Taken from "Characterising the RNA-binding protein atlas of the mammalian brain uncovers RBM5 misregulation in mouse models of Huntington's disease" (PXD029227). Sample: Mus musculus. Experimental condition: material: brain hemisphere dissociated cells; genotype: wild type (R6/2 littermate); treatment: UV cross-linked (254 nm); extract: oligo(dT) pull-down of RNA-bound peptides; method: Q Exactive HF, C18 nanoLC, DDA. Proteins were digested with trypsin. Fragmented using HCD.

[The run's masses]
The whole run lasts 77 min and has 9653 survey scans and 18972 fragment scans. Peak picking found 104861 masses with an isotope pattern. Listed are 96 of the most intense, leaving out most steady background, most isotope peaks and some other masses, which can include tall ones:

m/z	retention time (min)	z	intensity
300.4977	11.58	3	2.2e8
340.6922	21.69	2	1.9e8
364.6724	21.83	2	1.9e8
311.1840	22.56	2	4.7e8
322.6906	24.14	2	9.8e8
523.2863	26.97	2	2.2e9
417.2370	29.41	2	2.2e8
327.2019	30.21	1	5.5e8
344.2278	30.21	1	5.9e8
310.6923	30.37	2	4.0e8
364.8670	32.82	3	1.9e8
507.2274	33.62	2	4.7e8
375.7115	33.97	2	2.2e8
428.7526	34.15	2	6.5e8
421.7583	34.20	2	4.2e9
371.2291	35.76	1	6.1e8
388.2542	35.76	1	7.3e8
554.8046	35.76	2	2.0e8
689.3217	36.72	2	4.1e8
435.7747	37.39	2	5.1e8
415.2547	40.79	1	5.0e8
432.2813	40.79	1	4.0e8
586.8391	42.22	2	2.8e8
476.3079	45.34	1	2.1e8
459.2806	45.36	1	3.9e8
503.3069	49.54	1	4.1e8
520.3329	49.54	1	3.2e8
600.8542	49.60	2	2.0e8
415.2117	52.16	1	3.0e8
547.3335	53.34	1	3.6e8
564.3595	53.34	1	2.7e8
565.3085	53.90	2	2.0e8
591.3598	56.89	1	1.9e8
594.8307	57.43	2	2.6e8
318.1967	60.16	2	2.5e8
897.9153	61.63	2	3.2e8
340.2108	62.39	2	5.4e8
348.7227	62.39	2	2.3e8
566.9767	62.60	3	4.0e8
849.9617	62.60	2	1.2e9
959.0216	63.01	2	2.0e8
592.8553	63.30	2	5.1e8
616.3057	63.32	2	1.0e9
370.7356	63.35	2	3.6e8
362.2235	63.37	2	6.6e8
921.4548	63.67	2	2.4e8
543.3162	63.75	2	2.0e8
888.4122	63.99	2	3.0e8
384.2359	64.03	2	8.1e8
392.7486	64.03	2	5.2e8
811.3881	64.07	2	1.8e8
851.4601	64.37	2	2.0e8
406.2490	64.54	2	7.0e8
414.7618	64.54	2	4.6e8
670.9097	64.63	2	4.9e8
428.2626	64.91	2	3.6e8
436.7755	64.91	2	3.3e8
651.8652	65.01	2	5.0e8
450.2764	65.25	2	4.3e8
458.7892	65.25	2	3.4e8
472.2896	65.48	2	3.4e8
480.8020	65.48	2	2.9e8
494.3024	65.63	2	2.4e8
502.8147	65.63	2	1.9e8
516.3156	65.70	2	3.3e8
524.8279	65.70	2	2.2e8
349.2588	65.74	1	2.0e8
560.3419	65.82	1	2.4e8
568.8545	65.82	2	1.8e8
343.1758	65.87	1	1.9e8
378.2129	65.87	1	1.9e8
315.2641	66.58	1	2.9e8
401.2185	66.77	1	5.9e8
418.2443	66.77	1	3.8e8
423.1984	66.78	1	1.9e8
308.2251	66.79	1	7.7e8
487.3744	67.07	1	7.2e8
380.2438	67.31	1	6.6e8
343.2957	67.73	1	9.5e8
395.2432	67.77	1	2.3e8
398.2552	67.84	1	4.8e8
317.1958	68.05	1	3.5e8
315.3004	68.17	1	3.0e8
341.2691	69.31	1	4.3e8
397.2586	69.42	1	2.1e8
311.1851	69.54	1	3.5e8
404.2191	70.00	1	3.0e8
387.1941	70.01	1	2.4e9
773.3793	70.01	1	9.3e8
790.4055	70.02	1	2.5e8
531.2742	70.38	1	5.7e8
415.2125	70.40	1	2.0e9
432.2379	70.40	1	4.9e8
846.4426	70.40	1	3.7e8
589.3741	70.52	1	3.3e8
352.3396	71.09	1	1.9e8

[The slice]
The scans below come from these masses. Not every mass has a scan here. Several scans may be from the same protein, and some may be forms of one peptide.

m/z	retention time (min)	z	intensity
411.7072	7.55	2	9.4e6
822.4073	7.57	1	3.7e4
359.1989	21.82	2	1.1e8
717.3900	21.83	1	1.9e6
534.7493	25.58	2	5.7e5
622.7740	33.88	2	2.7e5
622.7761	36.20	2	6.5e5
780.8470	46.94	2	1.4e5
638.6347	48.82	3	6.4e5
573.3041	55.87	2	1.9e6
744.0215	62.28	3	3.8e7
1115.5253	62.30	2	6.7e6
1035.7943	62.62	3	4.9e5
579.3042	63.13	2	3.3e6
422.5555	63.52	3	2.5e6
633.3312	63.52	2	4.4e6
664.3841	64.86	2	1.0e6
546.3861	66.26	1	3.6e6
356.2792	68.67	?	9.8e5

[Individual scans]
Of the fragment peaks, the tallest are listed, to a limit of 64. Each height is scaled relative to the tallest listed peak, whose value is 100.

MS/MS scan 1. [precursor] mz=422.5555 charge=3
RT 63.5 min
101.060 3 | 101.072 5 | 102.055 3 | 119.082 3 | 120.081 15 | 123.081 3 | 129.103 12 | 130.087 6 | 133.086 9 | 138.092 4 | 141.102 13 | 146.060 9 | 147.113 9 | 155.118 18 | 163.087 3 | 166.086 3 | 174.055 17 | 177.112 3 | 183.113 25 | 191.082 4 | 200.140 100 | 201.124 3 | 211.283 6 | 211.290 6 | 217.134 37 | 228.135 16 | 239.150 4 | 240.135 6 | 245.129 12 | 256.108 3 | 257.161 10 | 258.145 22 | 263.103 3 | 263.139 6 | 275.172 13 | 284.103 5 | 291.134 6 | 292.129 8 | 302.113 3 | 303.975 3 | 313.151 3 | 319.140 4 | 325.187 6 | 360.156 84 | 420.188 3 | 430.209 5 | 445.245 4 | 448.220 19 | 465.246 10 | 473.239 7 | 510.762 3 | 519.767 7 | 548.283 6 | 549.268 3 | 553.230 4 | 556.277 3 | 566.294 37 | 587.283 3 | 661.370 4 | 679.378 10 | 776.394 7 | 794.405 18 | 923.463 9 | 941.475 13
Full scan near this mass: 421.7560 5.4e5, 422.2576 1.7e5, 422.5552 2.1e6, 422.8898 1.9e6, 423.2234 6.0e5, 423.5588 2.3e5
Potential peptides:
* NLPFDLTW(+3.99)QK - probable
Assignments:
immonium Q	101.072
immonium F	120.081
y1-H2O	129.103
y1-NH3	130.087
y2 2+	138.092
y1	147.113
a2	200.140
PF-CO internal	217.134
b2	228.135
PF internal	245.129
y2-H2O	257.161
y2-NH3	258.145
FD internal	263.103
y2	275.172
TW(+3.99) internal	292.129
W(+3.99)Q internal	319.140
b3	325.187
PFD internal	360.156
TW(+3.99)Q internal	420.188
y3-NH3	448.220
y3	465.246
LPFD internal	473.239
y8-H2O 2+	510.762
y8 2+	519.767
y4-H2O	548.283
y4-NH3	549.268
y4	566.294
b5	587.283
y5-H2O	661.370
y5	679.378
y6-H2O	776.394
y6	794.405
y7-H2O	923.463
y7	941.475

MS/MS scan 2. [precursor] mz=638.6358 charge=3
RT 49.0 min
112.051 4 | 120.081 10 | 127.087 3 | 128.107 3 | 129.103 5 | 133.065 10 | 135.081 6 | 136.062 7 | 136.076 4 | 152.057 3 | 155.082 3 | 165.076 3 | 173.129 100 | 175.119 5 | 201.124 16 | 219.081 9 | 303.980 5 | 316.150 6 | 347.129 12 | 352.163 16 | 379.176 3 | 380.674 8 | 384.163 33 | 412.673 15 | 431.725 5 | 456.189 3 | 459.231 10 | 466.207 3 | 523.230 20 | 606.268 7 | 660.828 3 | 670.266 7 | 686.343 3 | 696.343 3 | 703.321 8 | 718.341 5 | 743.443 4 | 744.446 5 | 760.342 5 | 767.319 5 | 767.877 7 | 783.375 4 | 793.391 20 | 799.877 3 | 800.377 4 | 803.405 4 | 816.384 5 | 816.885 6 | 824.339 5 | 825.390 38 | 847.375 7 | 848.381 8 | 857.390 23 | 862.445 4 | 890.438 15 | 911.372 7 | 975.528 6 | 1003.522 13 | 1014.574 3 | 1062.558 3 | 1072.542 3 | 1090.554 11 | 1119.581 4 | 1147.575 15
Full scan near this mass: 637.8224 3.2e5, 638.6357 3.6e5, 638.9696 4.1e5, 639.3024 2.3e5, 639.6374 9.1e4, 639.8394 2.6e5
Potential peptides:
* SIDVDRGFLSGPM(+15.99)GSGM(+15.99)R - secure
Assignments:
immonium F	120.081
GP-CO internal	127.087
GP internal	155.082
a2	173.129
y1	175.119
b2	201.124
b3	316.150
y7-CH4SO 2+	352.163
y3	379.176
y8-CH4SO 2+	380.674
y7 2+	384.163
y8 2+	412.673
y9 2+	456.189
y5-CH4SO	459.231
y4	466.207
y5	523.230
y12-NH3 2+	606.268
y6	670.266
b6	686.343
y7-CH4SO	703.321
y8-CH4SO	760.342
y7	767.319
y15-CH4SO 2+	767.877
y15 2+	799.877
y15 2+ M+1	800.377
y8	824.339
y16-CH4SO 2+	825.390
y9-CH4SO	847.375
y16-H2O 2+	848.381
y16 2+	857.390
a8	862.445
b8	890.438
y9	911.372
a9	975.528
b9	1003.522
a10	1062.558
b10-H2O	1072.542
b10	1090.554
a11	1119.581
b11	1147.575

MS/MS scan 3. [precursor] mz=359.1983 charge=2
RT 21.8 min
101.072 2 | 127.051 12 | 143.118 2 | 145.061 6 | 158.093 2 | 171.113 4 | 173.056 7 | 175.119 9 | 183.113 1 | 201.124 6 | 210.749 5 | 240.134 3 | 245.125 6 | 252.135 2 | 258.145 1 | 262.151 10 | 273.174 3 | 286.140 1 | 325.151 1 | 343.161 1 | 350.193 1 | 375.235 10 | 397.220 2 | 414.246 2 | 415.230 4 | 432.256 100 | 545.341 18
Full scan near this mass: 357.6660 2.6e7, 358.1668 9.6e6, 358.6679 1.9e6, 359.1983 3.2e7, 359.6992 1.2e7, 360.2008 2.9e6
Potential peptides:
* GDIGLSR - secure
Assignments:
IG-CO internal	143.118
a2	145.061
y1-NH3	158.093
IG internal	171.113
b2	173.056
y1	175.119
LS-H2O internal	183.113
LS internal	201.124
y2-NH3	245.125
a3	258.145
y2	262.151
y5 2+	273.174
b3	286.140
b4-H2O	325.151
b4	343.161
parent-H2O 2+	350.193
y3	375.235
y4-H2O	414.246
y4-NH3	415.230
y4	432.256
y5	545.341

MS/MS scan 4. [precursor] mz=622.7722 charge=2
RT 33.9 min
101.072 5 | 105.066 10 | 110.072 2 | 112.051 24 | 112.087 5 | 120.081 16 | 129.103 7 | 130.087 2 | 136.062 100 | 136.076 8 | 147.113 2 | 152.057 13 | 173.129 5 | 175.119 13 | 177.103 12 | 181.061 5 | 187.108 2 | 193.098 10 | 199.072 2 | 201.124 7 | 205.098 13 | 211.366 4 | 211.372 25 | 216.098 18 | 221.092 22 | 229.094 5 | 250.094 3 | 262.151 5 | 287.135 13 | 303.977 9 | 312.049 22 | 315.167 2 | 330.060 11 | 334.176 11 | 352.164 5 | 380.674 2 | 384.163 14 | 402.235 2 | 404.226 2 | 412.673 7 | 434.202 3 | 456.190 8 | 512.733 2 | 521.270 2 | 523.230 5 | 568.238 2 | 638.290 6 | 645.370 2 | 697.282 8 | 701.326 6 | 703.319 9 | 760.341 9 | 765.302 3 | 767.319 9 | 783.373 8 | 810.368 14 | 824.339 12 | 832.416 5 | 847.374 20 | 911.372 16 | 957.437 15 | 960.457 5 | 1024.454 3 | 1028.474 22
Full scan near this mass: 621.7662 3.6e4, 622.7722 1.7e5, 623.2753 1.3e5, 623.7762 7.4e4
Potential peptides: unknown

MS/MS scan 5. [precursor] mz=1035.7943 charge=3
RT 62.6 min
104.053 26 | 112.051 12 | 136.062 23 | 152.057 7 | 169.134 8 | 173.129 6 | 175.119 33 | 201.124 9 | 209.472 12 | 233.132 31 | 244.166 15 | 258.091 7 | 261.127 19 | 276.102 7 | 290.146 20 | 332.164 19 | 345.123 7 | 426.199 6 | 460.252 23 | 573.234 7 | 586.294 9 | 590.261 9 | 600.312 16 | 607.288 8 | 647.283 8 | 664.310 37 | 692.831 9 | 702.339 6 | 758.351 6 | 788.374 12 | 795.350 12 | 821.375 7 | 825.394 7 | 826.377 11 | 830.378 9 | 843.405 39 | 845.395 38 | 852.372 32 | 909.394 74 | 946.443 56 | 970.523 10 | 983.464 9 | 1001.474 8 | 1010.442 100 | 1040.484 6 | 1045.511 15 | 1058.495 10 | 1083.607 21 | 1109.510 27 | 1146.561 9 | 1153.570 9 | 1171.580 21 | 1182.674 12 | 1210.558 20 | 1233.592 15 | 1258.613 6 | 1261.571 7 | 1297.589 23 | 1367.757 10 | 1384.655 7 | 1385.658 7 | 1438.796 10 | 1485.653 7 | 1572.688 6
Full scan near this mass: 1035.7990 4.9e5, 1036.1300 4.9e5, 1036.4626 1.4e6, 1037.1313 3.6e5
Potential peptides:
* IGASNM(+15.99)GPVGTGISGSMSGMSTVTGGMGM(+15.99)GLDR - probable
Assignments:
immonium M	104.053
IS-CO internal	173.129
y1	175.119
IS internal	201.124
GSM-H2O internal	258.091
GSM internal	276.102
y2	290.146
b5-NH3	426.199
y4	460.252
b6-NH3	573.234
b6	590.261
y6-CH4SO	600.312
y5	607.288
b7	647.283
y6	664.310
y8-CH4SO	788.374
y7	795.350
b9-H2O	825.394
b9-NH3	826.377
b9	843.405
y9-CH4SO	845.395
y8	852.372
y9	909.394
y10-CH4SO	946.443
b11-H2O	983.464
b11	1001.474
y10	1010.442
b12-H2O	1040.484
y11-CH4SO	1045.511
b12	1058.495
y11	1109.510
y12-CH4SO	1146.561
b13-H2O	1153.570
b13	1171.580
y12	1210.558
y13-CH4SO	1233.592
b14	1258.613
y13	1297.589
b16-H2O	1384.655
b16-H2O M+1	1385.658
y15	1485.653
y16	1572.688

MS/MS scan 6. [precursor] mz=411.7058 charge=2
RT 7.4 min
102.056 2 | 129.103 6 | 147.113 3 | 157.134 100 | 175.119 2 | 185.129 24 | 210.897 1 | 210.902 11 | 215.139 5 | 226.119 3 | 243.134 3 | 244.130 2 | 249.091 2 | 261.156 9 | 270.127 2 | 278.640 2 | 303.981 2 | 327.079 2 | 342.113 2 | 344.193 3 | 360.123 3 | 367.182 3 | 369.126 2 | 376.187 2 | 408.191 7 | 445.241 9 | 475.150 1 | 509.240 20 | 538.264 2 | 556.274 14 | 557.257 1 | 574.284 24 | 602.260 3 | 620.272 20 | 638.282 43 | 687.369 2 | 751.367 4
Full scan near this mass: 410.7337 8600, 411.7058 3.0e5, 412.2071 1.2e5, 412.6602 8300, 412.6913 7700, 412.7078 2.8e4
Potential peptides:
* ALETM(+15.99)NK - secure
Assignments:
immonium E	102.056
y1-H2O	129.103
y1	147.113
a2	157.134
b2	185.129
LE-CO internal	215.139
LE internal	243.134
y2-NH3	244.130
TM(+15.99) internal	249.091
y2	261.156
y3-CH4SO	344.193
y6-H2O 2+	367.182
y6 2+	376.187
y3	408.191
y4-CH4SO	445.241
y4	509.240
y5-CH4SO	574.284
y5-H2O	620.272
y5	638.282
y6-CH4SO	687.369
y6	751.367

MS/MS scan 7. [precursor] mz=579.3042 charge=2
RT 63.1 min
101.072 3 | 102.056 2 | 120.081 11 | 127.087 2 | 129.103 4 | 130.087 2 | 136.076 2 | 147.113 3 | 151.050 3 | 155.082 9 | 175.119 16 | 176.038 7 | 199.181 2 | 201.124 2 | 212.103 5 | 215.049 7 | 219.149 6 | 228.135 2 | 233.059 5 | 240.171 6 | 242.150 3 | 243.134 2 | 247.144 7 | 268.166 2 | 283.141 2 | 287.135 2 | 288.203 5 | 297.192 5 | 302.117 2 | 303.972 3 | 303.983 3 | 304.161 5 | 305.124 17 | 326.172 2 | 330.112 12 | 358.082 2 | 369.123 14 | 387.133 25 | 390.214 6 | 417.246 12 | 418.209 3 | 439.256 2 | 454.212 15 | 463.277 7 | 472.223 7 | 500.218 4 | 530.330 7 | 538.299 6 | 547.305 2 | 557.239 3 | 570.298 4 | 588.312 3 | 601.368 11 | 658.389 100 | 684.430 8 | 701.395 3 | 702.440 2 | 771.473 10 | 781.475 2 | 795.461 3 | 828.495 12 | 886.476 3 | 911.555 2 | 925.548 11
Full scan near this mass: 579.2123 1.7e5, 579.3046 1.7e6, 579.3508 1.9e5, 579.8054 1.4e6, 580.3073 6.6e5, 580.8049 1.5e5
Potential peptides:
* (+27.99)-M(+15.99)GPGIGAILER - probable
Assignments:
immonium E	102.056
GP-CO internal	127.087
GP internal	155.082
y1	175.119
b1	176.038
GPG internal	212.103
b2-H2O	215.049
GIG internal	228.135
b2	233.059
IGA internal	242.150
LE internal	243.134
PGI internal	268.166
y2-NH3	287.135
a3	302.117
y2	304.161
b3	330.112
b4-H2O	369.123
b4	387.133
y3	417.246
y9 2+	463.277
a5	472.223
b5	500.218
y4	530.330
parent-CH4SO 2+	547.305
b6	557.239
parent-H2O 2+	570.298
y5	601.368
y6	658.389
y7	771.473
y8	828.495
y9	925.548

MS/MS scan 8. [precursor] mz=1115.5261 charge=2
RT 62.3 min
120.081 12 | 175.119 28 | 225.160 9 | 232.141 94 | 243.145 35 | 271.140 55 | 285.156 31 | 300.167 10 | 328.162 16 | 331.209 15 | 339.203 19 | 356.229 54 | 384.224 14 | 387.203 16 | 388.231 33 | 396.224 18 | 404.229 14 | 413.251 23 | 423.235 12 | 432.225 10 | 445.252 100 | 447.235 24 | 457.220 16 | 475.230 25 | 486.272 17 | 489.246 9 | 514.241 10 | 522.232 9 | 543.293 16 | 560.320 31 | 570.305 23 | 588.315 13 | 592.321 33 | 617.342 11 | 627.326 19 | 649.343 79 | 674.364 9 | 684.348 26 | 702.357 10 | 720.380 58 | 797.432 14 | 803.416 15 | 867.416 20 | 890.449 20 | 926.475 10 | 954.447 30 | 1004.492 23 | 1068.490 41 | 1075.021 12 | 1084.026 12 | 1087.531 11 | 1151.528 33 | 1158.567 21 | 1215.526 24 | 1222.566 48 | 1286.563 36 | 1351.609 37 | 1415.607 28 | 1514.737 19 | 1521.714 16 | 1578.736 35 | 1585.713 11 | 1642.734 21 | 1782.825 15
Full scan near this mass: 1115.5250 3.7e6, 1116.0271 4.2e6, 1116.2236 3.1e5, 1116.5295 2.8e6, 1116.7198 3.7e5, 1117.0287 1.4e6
Potential peptides:
* IGGGVGFGGLEAM(+15.99)NSM(+15.99)AGFGGVGR - secure
Assignments:
immonium F	120.081
y1	175.119
y2	232.141
GGGV internal	271.140
b4	285.156
y3	331.209
a5	356.229
b5	384.224
y4	388.231
b6-H2O	423.235
y5	445.252
a7	560.320
b7-H2O	570.305
b7	588.315
y6	592.321
b8-H2O	627.326
y7	649.343
a9	674.364
b9-H2O	684.348
b9	702.357
y8	720.380
b10-H2O	797.432
y9-CH4SO	803.416
y9	867.416
y10-CH4SO	890.449
b11-H2O	926.475
y10	954.447
y11-CH4SO	1004.492
y11	1068.490
y12-CH4SO	1151.528
y12	1215.526
y13-CH4SO	1222.566
y13	1286.563
y14-CH4SO	1351.609
y14	1415.607
y16-CH4SO	1521.714
y17-CH4SO	1578.736
y16	1585.713
y17	1642.734
y19-CH4SO	1782.825

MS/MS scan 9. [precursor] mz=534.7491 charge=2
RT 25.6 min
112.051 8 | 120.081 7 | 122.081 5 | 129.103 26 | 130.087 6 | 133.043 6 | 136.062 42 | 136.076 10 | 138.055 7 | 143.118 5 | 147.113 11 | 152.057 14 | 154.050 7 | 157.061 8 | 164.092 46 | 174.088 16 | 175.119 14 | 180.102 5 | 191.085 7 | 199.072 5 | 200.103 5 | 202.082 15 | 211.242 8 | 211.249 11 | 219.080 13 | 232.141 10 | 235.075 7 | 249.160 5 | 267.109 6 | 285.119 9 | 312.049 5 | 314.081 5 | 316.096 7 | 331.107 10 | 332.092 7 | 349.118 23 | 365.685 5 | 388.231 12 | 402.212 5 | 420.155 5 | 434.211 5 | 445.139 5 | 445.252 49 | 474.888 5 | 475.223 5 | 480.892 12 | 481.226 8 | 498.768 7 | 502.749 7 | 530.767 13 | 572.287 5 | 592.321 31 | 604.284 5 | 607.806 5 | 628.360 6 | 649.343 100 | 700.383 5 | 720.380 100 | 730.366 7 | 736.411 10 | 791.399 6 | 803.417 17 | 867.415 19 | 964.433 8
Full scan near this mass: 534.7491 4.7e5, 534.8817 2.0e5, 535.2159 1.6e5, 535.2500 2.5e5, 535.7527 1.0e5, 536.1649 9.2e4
Compared with scan 8, the neutral mass is about 1161.55 Da lighter. Shared peaks include scan 8's y1, y2, y4, y5, y6, y7, y8 and y9.
Potential peptides:
* NSM(+15.99)AGFGGVGR - secure
Assignments:
immonium F	120.081
a2	174.088
y1	175.119
M(+15.99)A-CO internal	191.085
b2	202.082
M(+15.99)A internal	219.080
y2	232.141
SM(+15.99) internal	235.075
b3-CH4SO	285.119
b3-H2O	331.107
b3-NH3	332.092
b3	349.118
y4	388.231
y9-CH4SO 2+	402.212
b4	420.155
y9 2+	434.211
y5	445.252
parent-CH4SO 2+	502.749
y6	592.321
y7	649.343
y8	720.380
y9-CH4SO	803.417
y9	867.415

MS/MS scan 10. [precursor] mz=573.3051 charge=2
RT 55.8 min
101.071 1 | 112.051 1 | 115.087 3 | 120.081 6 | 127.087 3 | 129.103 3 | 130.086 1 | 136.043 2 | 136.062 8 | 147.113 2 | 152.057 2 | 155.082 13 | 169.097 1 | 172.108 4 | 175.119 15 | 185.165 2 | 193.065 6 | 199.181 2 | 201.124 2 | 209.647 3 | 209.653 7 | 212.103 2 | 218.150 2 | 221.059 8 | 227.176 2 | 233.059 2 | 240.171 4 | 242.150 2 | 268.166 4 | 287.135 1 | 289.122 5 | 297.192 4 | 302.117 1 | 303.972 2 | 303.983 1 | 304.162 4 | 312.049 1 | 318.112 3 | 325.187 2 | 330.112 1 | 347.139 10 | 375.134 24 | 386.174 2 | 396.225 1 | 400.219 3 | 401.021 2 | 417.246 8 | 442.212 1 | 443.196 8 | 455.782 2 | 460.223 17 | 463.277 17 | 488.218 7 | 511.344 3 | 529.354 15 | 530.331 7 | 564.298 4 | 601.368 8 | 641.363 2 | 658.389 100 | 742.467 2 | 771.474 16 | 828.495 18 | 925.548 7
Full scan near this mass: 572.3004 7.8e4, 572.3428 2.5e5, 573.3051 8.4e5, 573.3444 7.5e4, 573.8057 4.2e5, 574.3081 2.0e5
Relative to scan 7, this peptide measures about 12.00 Da lighter. The peaks in common include scan 7's y3, y4, y5, y6, y7, y8, y9 and y9 2+. Moved by the same mass: scan 7's b2 to 221.059, b3 to 318.112, b4 to 375.134, b5 to 488.218.
Potential peptides:
* M(+31.99)GPGIGAILER - favoured
Assignments:
GP-CO internal	127.087
a1	136.043
GP internal	155.082
y1	175.119
a2	193.065
IL-CO internal	199.181
GPG internal	212.103
b2	221.059
IL internal	227.176
IGA internal	242.150
PGI internal	268.166
y2-NH3	287.135
y2	304.162
b3	318.112
GPGI internal	325.187
a4	347.139
b4	375.134
PGIGA internal	396.225
y3-NH3	400.219
y3	417.246
a5	460.223
y9 2+	463.277
b5	488.218
y4	530.331
parent-H2O 2+	564.298
y5	601.368
y6-NH3	641.363
y6	658.389
y7	771.474
y8	828.495
y9	925.548

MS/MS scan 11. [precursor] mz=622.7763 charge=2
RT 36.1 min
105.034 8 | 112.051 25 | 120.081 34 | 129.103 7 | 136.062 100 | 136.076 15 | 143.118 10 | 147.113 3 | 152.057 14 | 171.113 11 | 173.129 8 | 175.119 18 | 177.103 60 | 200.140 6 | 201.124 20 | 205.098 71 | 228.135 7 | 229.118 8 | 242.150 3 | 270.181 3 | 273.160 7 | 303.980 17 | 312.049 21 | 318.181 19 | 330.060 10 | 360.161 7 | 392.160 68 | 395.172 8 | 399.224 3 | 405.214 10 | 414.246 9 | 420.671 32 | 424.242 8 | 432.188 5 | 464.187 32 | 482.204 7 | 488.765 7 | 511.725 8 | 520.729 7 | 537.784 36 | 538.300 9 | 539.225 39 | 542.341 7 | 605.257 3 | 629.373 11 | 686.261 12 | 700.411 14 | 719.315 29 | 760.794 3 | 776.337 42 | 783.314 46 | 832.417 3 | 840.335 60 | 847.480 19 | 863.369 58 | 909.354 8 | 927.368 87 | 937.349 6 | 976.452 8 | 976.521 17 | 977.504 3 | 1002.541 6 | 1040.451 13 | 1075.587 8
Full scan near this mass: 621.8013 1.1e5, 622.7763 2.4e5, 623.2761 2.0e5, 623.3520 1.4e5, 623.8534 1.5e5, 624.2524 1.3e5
Potential peptides:
* GFLSGPM(+15.99)GSGM(+31.99)R - probable
Assignments:
immonium F	120.081
LS-CO internal	173.129
y1	175.119
a2	177.103
LS internal	201.124
b2	205.098
b3	318.181
y7-CH4SO 2+	360.161
y7 2+	392.160
y3	395.172
b4	405.214
y8 2+	420.671
y9-CH4SO 2+	432.188
y9 2+	464.187
y4	482.204
y10-H2O 2+	511.725
y10 2+	520.729
y5	539.225
y6	686.261
y7-CH4SO	719.315
y8-CH4SO	776.337
y7	783.314
y8	840.335
y9-CH4SO	863.369
y9-H2O	909.354
y9	927.368
y10-CH4SO	976.452
y10	1040.451

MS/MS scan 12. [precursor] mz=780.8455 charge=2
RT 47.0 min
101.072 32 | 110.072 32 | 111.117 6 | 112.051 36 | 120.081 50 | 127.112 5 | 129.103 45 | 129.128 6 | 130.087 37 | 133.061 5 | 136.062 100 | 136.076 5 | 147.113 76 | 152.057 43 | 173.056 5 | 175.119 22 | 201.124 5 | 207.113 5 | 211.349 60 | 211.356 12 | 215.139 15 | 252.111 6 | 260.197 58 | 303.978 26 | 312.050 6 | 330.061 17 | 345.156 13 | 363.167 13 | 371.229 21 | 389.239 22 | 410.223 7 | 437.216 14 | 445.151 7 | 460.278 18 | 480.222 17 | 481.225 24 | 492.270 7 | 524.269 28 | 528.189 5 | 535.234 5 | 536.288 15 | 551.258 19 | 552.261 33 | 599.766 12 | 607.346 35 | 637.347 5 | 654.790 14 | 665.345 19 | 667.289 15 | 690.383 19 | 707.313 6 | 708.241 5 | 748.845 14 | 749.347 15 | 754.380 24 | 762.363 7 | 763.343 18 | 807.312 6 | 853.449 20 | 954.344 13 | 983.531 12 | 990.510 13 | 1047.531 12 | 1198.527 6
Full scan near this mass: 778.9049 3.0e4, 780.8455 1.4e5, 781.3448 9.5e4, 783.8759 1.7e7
Potential peptides:
* FSQC(+47.98)GHVM(+15.99)FAEIK - probable
Assignments:
immonium Q	101.072
immonium H	110.072
immonium F	120.081
y1-H2O	129.103
y1-NH3	130.087
y1	147.113
a2	207.113
y2	260.197
b3-H2O	345.156
b3	363.167
y3-H2O	371.229
y3	389.239
C(+47.98)GHV internal	445.151
y4	460.278
y9-CH4SO 2+	492.270
y9 2+	524.269
y10 2+	599.766
y5	607.346
y11-H2O 2+	654.790
y6-CH4SO	690.383
y12 2+	707.313
b6	708.241
parent-CH4SO 2+	748.845
parent-CH4SO 2+ M+1	749.347
y6	754.380
b7	807.312
y7	853.449
b8	954.344
y9-CH4SO	983.531
y8	990.510
y9	1047.531
y10	1198.527

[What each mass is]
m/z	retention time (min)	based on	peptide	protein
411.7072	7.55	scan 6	ALETM(+15.99)NK	Myef2
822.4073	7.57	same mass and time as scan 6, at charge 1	ALETM(+15.99)NK	Myef2
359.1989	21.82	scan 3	GDIGLSR	Myef2 (or a close relative)
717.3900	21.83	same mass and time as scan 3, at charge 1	GDIGLSR	Myef2 (or a close relative)
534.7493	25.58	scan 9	NSM(+15.99)AGFGGVGR	Myef2
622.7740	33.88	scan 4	unknown	-
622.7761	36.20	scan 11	GFLSGPM(+15.99)GSGM(+31.99)R	Myef2
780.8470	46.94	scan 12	FSQC(+47.98)GHVM(+15.99)FAEIK	Myef2
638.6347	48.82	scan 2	SIDVDRGFLSGPM(+15.99)GSGM(+15.99)R	Myef2
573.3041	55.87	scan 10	M(+31.99)GPGIGAILER (uncertain)	Myef2, if the peptide is right
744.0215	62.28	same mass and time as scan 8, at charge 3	IGGGVGFGGLEAM(+15.99)NSM(+15.99)AGFGGVGR	Myef2
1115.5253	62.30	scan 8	IGGGVGFGGLEAM(+15.99)NSM(+15.99)AGFGGVGR	Myef2
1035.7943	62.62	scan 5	IGASNM(+15.99)GPVGTGISGSMSGMSTVTGGMGM(+15.99)GLDR	Myef2
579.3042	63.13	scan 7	(+27.99)-M(+15.99)GPGIGAILER	Myef2
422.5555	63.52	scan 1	NLPFDLTW(+3.99)QK	Myef2
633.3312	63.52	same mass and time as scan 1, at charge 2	NLPFDLTW(+3.99)QK	Myef2
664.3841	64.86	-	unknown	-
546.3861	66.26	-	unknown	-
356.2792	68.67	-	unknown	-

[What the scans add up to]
- Scans 1, 2, 3, 5, 6, 7, 8, 9, 11 and 12: 10 peptides of Myelin expression factor 2 (Myef2, Q8C854). These scans cover residues 148-154, 368-391, 411-417, 438-470, 478-506, 520-529 and 534-546 of its 591 residues. 1 of the peptides could also come from a close relative. Scan 10 may belong here too.